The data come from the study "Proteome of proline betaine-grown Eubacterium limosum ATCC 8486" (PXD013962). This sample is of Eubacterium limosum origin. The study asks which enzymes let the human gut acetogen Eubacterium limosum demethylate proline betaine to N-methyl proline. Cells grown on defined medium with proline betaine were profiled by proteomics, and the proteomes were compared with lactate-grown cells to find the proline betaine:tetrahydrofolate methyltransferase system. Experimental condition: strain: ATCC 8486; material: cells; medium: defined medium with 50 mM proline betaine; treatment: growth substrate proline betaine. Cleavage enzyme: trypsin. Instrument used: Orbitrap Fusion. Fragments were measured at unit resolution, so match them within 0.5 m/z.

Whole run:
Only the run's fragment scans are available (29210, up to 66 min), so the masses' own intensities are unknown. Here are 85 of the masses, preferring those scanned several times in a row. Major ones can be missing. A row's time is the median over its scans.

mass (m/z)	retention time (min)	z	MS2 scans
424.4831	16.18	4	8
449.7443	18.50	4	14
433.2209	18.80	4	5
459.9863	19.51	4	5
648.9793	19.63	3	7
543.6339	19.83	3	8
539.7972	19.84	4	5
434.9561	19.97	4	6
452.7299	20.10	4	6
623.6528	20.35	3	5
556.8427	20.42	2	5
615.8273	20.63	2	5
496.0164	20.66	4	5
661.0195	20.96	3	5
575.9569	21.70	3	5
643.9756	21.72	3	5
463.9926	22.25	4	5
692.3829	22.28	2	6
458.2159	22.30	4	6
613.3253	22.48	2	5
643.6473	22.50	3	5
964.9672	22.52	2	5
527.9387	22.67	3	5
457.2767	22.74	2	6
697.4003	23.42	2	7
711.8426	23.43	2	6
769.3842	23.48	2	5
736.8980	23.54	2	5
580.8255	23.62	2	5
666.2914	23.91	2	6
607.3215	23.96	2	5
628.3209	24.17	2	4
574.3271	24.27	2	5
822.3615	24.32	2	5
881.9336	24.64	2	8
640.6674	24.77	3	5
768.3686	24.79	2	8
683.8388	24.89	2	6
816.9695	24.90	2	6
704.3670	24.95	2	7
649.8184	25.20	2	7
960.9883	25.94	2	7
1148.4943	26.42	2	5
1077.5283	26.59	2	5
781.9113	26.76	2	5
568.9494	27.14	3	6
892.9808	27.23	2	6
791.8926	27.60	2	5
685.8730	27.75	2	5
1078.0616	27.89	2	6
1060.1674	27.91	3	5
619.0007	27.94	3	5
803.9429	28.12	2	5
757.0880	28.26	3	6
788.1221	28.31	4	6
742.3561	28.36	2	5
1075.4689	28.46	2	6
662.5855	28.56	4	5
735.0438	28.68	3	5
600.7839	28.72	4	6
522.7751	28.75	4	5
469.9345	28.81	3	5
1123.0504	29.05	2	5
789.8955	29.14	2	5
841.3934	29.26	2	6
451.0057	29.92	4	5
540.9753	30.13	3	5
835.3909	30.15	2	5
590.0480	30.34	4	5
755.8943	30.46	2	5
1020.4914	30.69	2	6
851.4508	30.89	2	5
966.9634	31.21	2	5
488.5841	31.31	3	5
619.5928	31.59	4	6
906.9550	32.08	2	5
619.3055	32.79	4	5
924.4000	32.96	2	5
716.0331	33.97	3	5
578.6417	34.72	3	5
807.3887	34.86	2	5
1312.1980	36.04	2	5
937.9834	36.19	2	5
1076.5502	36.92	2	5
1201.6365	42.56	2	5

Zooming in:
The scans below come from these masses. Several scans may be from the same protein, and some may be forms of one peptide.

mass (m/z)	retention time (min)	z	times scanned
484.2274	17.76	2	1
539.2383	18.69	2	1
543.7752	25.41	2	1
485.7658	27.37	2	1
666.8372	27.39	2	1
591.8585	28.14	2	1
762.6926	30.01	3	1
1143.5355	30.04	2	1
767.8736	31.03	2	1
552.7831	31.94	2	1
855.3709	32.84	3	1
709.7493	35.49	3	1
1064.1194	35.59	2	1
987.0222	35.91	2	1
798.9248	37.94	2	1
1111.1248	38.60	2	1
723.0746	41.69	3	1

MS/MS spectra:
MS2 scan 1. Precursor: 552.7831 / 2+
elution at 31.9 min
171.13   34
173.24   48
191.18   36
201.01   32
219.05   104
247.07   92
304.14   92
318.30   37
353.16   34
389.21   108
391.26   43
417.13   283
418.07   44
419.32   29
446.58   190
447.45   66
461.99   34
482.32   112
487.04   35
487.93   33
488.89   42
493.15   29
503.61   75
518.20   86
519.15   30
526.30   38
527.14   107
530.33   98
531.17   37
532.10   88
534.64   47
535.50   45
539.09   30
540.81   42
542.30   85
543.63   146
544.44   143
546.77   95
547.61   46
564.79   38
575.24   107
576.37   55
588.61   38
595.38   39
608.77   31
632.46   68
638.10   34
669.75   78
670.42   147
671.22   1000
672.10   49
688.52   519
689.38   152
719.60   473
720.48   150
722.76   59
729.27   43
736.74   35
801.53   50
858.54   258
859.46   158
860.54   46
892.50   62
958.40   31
Leading candidate: DMGILEAVEK
Posterior probability: 0.99
Fragment assignments:
575.24  y5
688.52  y6
858.54  y8
247.07  b2
304.14  b3
417.13  b4
530.33  b5
958.40  b9
670.42  y6-18
219.05  a2
389.21  a4
543.63  precursor-18(2+)
418.07  b4+i
531.17  b5+i
689.38  y6+i
859.46  y8+i

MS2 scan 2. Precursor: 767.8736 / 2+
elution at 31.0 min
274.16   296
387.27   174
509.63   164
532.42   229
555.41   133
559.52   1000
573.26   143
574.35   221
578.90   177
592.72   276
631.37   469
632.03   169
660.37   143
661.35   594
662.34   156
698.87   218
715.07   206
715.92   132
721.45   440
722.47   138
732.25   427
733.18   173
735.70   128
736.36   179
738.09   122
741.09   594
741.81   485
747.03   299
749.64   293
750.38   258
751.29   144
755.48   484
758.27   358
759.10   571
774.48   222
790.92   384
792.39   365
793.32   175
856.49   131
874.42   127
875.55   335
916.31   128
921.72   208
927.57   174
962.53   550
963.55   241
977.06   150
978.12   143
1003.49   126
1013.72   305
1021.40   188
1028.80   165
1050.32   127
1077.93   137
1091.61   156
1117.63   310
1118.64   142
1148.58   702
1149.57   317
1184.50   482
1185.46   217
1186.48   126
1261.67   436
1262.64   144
Leading candidate: SWLGESTLEEEVR
Posterior probability: 0.99
Fragment assignments:
532.42  y4
661.35  y5
774.48  y6
875.55  y7
962.53  y8
1091.61  y9
1148.58  y10
1261.67  y11
631.37  y11(2+)
387.27  b3
573.26  b5
660.37  b6
874.42  b8
1003.49  b9
856.49  b8-18
274.16  b2 or y2
759.10  precursor-18(2+)
662.34  y5+i
963.55  y8+i
1149.57  y10+i
1262.64  y11+i

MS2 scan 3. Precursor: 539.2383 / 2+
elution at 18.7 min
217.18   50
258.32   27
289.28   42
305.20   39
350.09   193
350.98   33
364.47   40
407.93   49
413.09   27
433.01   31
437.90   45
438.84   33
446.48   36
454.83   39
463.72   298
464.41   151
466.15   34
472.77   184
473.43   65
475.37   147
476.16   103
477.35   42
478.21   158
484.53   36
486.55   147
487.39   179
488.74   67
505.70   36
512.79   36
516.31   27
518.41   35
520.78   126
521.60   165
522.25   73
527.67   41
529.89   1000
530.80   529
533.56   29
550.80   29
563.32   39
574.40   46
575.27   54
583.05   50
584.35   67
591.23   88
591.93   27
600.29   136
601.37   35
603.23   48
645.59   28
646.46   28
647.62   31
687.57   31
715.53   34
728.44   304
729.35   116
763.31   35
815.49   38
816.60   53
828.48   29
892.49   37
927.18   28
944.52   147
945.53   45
Leading candidate: QASAEIQSED
Posterior probability: 0.99
Fragment assignments:
350.09  y3
478.21  y4
591.23  y5
487.39  b5
600.29  b6
728.44  b7
815.49  b8
944.52  b9
529.89  precursor-18(2+)
350.98  y3+i
601.37  b6+i
729.35  b7+i
945.53  b9+i

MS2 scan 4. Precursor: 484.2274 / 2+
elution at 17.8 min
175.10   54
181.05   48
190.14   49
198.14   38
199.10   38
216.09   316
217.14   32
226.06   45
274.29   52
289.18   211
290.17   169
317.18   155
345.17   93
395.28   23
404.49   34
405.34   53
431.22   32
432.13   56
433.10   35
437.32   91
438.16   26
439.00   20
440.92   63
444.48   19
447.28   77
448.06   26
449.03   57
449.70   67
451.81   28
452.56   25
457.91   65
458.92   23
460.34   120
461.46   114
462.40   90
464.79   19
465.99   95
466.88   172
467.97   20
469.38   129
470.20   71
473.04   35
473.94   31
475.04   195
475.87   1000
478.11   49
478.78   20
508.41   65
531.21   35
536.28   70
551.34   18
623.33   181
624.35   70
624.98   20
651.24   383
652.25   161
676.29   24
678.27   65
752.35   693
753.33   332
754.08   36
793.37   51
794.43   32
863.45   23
Leading candidate: SQEDAYVR
Posterior probability: 0.99
Fragment assignments:
175.10  y1
274.29  y2
437.32  y3
508.41  y4
623.33  y5
752.35  y6
216.09  b2
345.17  b3
531.21  b5
793.37  b7
863.45  y7-17
198.14  b2-18
199.10  b2-17
676.29  b6-18
317.18  a3
475.04  precursor-18(2+)
438.16  y3+i
624.35  y5+i
753.33  y6+i
794.43  b7+i

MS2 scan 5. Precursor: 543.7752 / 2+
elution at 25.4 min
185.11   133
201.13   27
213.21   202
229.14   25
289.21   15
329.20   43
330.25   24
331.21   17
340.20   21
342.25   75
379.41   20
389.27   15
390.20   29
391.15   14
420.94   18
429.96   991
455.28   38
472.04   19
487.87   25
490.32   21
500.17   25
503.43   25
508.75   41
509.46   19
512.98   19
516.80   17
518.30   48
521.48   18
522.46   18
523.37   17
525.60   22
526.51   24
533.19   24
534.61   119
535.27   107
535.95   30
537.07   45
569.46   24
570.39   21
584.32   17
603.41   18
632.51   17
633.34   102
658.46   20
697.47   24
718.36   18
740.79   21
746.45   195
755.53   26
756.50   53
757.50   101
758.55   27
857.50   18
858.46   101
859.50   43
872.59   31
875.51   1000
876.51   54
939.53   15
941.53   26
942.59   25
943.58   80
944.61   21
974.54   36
Leading candidate: DLPEELTNR
Posterior probability: 0.98
Fragment assignments:
390.20  y3
503.43  y4
858.46  y7
429.96  y7(2+)
229.14  b2
455.28  b4
697.47  b6
201.13  a2
534.61  precursor-18(2+)
859.50  y7+i

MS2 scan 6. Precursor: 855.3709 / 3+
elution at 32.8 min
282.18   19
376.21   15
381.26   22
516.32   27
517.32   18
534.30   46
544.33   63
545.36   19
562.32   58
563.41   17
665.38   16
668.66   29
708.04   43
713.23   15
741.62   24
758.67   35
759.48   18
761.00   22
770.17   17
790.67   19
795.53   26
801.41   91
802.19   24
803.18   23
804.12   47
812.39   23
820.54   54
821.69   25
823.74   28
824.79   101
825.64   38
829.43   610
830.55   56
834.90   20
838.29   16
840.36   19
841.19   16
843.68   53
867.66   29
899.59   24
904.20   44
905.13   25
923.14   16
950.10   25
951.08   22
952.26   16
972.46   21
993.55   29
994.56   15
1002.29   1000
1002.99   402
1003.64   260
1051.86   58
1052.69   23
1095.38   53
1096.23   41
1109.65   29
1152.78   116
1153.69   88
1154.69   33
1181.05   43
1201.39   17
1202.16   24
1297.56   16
Leading candidate: YPDSVPVFQAYGMHC(cam)FGC(cam)MAAR
Posterior probability: 0.99
Fragment assignments:
812.39  y7
972.46  y8
1297.56  y11
1002.29  y17(2+)
1152.78  y20(2+)
801.41  y21(3+)
562.32  b5
544.33  b5-18
545.36  b5-18+i
563.41  b5+i

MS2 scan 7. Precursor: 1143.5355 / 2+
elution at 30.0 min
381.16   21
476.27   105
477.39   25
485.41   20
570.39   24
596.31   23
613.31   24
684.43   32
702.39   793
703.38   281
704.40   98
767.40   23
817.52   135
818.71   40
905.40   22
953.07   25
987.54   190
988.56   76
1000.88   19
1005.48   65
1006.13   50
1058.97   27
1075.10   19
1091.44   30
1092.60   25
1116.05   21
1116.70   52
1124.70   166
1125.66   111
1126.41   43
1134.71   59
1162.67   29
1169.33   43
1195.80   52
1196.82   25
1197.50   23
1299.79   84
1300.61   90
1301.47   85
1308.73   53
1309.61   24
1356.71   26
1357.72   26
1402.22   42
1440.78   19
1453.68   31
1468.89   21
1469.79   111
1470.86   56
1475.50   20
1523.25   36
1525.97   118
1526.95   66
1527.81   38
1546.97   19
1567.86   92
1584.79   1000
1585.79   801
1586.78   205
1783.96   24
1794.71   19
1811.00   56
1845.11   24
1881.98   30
Leading candidate: FENIEQGC(cam)LAHGIDPEAMVR
Posterior probability: 0.99
Fragment assignments:
476.27  y4
702.39  y6
817.52  y7
987.54  y9
1124.70  y10
1195.80  y11
1308.73  y12
1468.89  y13
1525.97  y14
1005.48  y18(2+)
1091.44  b9
1162.67  b10
1299.79  b11
1356.71  b12
1469.79  b13
1584.79  b14
1811.00  b16
1881.98  b17
684.43  y6-18
1567.86  b14-17
477.39  y4+i
703.38  y6+i
818.71  y7+i
988.56  y9+i
1092.60  b9+i
1125.66  y10+i
1196.82  y11+i
1309.61  y12+i
1357.72  b12+i
1470.86  b13+i
1526.95  y14+i
1585.79  b14+i

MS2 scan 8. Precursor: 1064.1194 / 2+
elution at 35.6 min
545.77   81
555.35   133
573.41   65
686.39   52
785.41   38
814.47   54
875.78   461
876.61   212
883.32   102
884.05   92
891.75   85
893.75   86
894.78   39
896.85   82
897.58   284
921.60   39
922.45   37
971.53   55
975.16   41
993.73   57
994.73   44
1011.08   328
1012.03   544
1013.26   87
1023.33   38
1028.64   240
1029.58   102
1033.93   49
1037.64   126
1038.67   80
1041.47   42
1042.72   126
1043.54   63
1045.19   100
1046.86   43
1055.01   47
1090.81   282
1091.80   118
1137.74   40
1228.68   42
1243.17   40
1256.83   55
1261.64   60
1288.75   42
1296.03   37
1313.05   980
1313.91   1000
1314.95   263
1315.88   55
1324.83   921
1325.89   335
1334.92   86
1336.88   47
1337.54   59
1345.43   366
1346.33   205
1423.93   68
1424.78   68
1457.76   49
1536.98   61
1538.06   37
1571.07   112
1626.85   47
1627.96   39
Leading candidate: SVVGTFIVPHPPIILPEVGR
Posterior probability: 0.99
Fragment assignments:
896.85  y8
993.73  y9
1090.81  y10
545.77  y10(2+)
1324.83  y12
1423.93  y13
1536.98  y14
921.60  y17(2+)
1037.64  b10
1457.76  b14
1571.07  b15
884.05  y16-18(2+)
573.41  b6-18
686.39  b7-18
785.41  b8-18
994.73  y9+i
1038.67  b10+i
1091.80  y10+i
1325.89  y12+i
1424.78  y13+i
1538.06  y14+i

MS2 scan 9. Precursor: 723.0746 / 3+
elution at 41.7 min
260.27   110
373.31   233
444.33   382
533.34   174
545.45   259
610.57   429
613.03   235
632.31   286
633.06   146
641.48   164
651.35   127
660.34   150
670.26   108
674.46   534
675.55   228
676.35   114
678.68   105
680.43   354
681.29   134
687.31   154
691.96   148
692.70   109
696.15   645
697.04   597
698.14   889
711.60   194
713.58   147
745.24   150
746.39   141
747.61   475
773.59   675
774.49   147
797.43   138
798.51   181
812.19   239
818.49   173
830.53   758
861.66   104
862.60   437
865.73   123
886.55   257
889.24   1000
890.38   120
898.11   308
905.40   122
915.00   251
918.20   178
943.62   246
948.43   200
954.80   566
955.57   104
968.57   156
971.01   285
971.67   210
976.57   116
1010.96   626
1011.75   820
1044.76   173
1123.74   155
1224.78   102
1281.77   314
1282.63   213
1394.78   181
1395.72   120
Leading candidate: ILLVDDEPDITGLVETALIK
Posterior probability: 0.99
Fragment assignments:
260.27  y2
373.31  y3
444.33  y4
545.45  y5
674.46  y6
773.59  y7
886.55  y8
943.62  y9
1044.76  y10
971.01  y18(2+)
798.51  b7
1123.74  b10
1224.78  b11
613.03  b11(2+)
1281.77  b12
1394.78  b13
698.14  b13(2+)
747.61  b14(2+)
812.19  b15(2+)
862.60  b16(2+)
898.11  b17(2+)
954.80  b18(2+)
1010.96  b19(2+)
651.35  b6-18
889.24  b17-18(2+)
641.48  b12(2+) or a6
675.55  y6+i
774.49  y7+i
1282.63  b12+i
1395.72  b13+i

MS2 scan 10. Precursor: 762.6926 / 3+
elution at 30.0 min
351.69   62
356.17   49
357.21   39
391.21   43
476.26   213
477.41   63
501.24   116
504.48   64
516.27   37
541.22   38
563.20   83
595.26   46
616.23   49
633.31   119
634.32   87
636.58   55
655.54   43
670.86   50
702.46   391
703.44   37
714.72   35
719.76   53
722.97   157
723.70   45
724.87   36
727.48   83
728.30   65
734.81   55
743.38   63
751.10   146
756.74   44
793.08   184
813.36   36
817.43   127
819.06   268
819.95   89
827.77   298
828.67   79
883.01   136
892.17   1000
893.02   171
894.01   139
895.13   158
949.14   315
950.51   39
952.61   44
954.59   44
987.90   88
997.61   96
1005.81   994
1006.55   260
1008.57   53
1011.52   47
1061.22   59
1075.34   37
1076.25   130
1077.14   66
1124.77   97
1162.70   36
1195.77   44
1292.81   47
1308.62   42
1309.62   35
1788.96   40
Same neutral mass as scan 7, in a different charge state and at about the same time. Shared peaks include that scan's b10, y4, y6, y7, y10, y11, y12 and y18(2+).
Leading candidate: FENIEQGC(cam)LAHGIDPEAMVR
Posterior probability: 0.99
Fragment assignments:
476.26  y4
702.46  y6
351.69  y6(2+)
817.43  y7
1124.77  y10
563.20  y10(2+)
1195.77  y11
1308.62  y12
827.77  y15(2+)
892.17  y16(2+)
595.26  y16(3+)
1005.81  y18(2+)
391.21  b3
504.48  b4
633.31  b5
1162.70  b10
793.08  b14(2+)
883.01  y16-18(2+)
1061.22  y19-18(2+)
616.23  b5-17
743.38  b6-18
950.51  a8
477.41  y4+i
703.44  y6+i
1309.62  y12+i

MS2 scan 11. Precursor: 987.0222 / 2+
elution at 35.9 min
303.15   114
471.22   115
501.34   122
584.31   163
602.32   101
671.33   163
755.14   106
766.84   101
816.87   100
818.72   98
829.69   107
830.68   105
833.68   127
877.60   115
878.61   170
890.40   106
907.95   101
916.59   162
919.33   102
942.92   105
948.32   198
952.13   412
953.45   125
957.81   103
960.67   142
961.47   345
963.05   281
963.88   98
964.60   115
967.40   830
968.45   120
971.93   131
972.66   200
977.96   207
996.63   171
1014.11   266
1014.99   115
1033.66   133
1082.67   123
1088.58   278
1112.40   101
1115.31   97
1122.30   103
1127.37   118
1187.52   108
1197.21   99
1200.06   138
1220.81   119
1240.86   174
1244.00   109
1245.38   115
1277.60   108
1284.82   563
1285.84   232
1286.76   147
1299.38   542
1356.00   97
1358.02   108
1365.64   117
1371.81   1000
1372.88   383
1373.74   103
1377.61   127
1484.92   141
Leading candidate: GC(cam)IGTISPVTASVAEEILR
Posterior probability: 0.99
Fragment assignments:
829.69  y7
916.59  y8
1088.58  y10
1284.82  y12
1371.81  y13
1484.92  y14
878.61  y17(2+)
602.32  b6
471.22  b5-18
584.31  b6-18
671.33  b7-18
303.15  a3
977.96  precursor-18(2+)
1285.84  y12+i
1372.88  y13+i

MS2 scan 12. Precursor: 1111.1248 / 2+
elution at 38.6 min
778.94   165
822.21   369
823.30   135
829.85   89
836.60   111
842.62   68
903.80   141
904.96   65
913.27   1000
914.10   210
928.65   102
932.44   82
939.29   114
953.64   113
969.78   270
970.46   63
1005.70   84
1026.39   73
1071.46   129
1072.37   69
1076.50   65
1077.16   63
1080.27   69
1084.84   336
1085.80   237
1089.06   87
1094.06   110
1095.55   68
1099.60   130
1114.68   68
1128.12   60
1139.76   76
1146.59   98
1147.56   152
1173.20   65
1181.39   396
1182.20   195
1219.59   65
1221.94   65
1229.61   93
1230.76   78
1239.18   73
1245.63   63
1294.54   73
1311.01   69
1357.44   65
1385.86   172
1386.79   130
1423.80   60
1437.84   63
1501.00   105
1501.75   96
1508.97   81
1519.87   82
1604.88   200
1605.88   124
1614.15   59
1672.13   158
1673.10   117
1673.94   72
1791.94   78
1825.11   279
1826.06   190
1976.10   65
Leading candidate: GLLLPNLDGVDSVEQQIAIVK
Posterior probability: 0.99
Fragment assignments:
928.65  y8
1114.68  y10
1229.61  y11
1385.86  y13
1501.00  y14
1614.15  y15
1825.11  y17
913.27  y17(2+)
969.78  y18(2+)
1026.39  y19(2+)
836.60  b8
1791.94  b17
1976.10  b19
1311.01  y12-18
1230.76  y11+i
1386.79  y13+i
1826.06  y17+i

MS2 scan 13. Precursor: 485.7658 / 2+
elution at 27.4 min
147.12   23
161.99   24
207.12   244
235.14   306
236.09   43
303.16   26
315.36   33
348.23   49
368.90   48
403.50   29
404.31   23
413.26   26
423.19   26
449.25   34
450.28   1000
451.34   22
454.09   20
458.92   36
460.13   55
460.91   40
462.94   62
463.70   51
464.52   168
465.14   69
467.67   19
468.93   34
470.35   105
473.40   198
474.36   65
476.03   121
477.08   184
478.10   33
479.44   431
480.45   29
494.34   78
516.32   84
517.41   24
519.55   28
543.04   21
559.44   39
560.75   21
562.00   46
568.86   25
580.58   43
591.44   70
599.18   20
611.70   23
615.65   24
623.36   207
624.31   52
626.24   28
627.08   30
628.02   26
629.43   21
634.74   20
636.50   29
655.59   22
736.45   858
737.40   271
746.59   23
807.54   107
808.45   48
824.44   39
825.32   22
Leading candidate: YALEAYIK
Posterior probability: 0.99
Fragment assignments:
147.12  y1
494.34  y4
623.36  y5
736.45  y6
807.54  y7
235.14  b2
348.23  b3
824.44  b7
207.12  a2
449.25  a4
477.08  precursor-18(2+)
624.31  y5+i
737.40  y6+i
808.45  y7+i
825.32  b7+i

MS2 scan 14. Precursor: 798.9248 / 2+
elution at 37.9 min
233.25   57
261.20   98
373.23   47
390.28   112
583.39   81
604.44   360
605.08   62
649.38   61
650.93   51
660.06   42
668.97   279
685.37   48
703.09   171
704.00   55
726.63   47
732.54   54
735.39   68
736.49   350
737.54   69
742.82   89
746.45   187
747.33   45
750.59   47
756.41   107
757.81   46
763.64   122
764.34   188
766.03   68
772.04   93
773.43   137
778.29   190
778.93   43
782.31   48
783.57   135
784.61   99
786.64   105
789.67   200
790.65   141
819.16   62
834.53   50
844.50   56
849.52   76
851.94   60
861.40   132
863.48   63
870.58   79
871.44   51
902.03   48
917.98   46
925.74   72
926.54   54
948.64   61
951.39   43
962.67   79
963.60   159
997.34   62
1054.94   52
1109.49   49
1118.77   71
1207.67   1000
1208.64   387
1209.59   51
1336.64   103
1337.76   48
Leading candidate: FLEPFNLSFEVVR
Posterior probability: 0.99
Fragment assignments:
649.38  y5
736.49  y6
849.52  y7
963.60  y8
1207.67  y10
604.44  y10(2+)
1336.64  y11
668.97  y11(2+)
261.20  b2
390.28  b3
861.40  b7
948.64  b8
844.50  b7-17
233.25  a2
737.54  y6+i
1208.64  y10+i
1337.76  y11+i

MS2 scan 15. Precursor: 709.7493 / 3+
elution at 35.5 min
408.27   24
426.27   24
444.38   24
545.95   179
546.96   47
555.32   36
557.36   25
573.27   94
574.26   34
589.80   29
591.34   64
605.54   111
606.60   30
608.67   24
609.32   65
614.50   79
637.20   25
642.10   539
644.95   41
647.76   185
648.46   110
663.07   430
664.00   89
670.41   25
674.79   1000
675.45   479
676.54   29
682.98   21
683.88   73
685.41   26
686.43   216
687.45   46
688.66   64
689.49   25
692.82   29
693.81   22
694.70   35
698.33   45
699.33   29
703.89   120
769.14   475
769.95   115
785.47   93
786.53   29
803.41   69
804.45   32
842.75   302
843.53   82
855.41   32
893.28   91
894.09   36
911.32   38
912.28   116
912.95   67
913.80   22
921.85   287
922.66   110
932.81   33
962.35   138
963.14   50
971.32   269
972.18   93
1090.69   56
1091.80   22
The same neutral mass as scan 8, at another charge and at about the same time. The peaks in common include that scan's y10, y10(2+) and y17(2+).
Leading candidate: SVVGTFIVPHPPIILPEVGR
Posterior probability: 0.99
Fragment assignments:
557.36  y5
670.41  y6
1090.69  y10
545.95  y10(2+)
614.50  y11(2+)
663.07  y12(2+)
769.14  y14(2+)
842.75  y15(2+)
893.28  y16(2+)
921.85  y17(2+)
971.32  y18(2+)
647.76  y18(3+)
444.38  b5
591.34  b6
803.41  b8
605.54  y11-18(2+)
426.27  b5-18
573.27  b6-18
686.43  b7-18
785.47  b8-18
574.26  b6-18+i
687.45  b7-18+i
786.53  b8-18+i
804.45  b8+i
1091.80  y10+i

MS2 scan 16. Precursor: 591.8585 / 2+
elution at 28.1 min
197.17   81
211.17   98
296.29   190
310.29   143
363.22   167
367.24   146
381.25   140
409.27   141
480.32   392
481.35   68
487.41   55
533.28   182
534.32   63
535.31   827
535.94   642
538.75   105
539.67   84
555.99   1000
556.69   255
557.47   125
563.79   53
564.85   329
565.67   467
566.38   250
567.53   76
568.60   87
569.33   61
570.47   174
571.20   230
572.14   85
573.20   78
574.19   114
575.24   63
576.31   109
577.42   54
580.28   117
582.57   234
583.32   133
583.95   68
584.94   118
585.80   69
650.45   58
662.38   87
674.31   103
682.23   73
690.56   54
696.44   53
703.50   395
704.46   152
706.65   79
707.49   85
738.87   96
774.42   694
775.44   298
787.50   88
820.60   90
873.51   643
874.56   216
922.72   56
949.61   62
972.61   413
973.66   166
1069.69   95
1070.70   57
Leading candidate: IPVVAIGGISEK
Posterior probability: 0.99
Fragment assignments:
363.22  y3
533.28  y5
703.50  y7
774.42  y8
873.51  y9
972.61  y10
1069.69  y11
535.31  y11(2+)
211.17  b2
310.29  b3
409.27  b4
480.32  b5
650.45  b7
707.49  b8
820.60  b9
381.25  a4
481.35  b5+i
534.32  y5+i
704.46  y7+i
775.44  y8+i
874.56  y9+i
973.66  y10+i
1070.70  y11+i

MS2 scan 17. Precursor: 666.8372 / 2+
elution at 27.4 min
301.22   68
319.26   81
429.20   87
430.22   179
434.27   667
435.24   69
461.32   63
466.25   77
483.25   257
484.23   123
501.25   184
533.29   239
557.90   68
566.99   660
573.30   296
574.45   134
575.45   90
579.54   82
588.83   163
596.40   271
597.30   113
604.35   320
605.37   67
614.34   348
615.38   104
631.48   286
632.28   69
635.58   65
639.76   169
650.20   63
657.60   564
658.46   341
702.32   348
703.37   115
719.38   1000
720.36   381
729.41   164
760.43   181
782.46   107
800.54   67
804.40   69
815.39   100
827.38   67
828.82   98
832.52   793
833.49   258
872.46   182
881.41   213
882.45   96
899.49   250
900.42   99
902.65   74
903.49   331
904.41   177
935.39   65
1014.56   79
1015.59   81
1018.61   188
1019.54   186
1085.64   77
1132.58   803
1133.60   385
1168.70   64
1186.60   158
Leading candidate: SINDALN(deam)AVDATK
Posterior probability: 0.99
Fragment assignments:
319.26  y3
434.27  y4
533.29  y5
604.35  y6
719.38  y7
832.52  y8
903.49  y9
1018.61  y10
1132.58  y11
566.99  y11(2+)
430.22  b4
501.25  b5
614.34  b6
729.41  b7
800.54  b8
899.49  b9
1014.56  b10
1085.64  b11
1186.60  b12
301.22  y3-18
702.32  y7-17
815.39  y8-17
557.90  y11-18(2+)
483.25  b5-18
596.40  b6-18
782.46  b8-18
881.41  b9-18
1168.70  b12-18
657.60  precursor-18(2+)
435.24  y4+i
605.37  y6+i
615.38  b6+i
703.37  y7-17+i
720.36  y7+i
833.49  y8+i
900.42  b9+i
904.41  y9+i
1133.60  y11+i

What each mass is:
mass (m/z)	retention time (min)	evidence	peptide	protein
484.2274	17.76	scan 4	SQEDAYVR	Extradiol ring-cleavage dioxygenase (A0AAC9W4N4)
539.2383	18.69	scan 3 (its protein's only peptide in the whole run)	QASAEIQSED	mscL (rests on one peptide)
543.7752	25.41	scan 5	DLPEELTNR	Extradiol ring-cleavage dioxygenase (A0AAC9W4N4)
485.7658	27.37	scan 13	YALEAYIK	Extradiol ring-cleavage dioxygenase (A0AAC9W4N4)
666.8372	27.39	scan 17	SINDALN(deam)AVDATK	DUF1858 domain-containing protein (A0AAC9QW54)
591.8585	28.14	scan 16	IPVVAIGGISEK	thiE
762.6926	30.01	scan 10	FENIEQGC(cam)LAHGIDPEAMVR	DUF1858 domain-containing protein (A0AAC9QW54)
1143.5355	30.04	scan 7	FENIEQGC(cam)LAHGIDPEAMVR	DUF1858 domain-containing protein (A0AAC9QW54)
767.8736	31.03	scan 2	SWLGESTLEEEVR	thiE
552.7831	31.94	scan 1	DMGILEAVEK	DUF1858 domain-containing protein (A0AAC9QW54)
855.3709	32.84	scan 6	YPDSVPVFQAYGMHC(cam)FGC(cam)MAAR	DUF1858 domain-containing protein (A0AAC9QW54)
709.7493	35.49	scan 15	SVVGTFIVPHPPIILPEVGR	Extradiol ring-cleavage dioxygenase (A0AAC9W4N4)
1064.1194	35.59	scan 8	SVVGTFIVPHPPIILPEVGR	Extradiol ring-cleavage dioxygenase (A0AAC9W4N4)
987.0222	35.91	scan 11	GC(cam)IGTISPVTASVAEEILR	Extradiol ring-cleavage dioxygenase (A0AAC9W4N4)
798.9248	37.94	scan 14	FLEPFNLSFEVVR	Extradiol ring-cleavage dioxygenase (A0AAC9W4N4)
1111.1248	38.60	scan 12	GLLLPNLDGVDSVEQQIAIVK	Extradiol ring-cleavage dioxygenase (A0AAC9W4N4)
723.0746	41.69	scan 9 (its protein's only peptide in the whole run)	ILLVDDEPDITGLVETALIK	Stage 0 sporulation protein A homolog (A0AAC9QRP6) (rests on one peptide)

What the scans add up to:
- Scans 1, 6, 7, 10 and 17: 4 peptides of DUF1858 domain-containing protein (B2M23_14835, A0AAC9QW54). These scans cover residues 7-71 of its 71 residues.
- Scans 2 and 16: 2 peptides of Thiamine-phosphate synthase (thiE, A0ABT5UP36). These scans cover residues 19-31 and 162-173 of its 217 residues.
- Scans 4, 5, 8, 11, 12, 13, 14 and 15: 7 peptides of Extradiol ring-cleavage dioxygenase (B2M23_16975, A0AAC9W4N4). These scans cover residues 2-21, 128-140, 291-298, 302-309, 319-327, 343-361 and 419-439 of its 461 residues.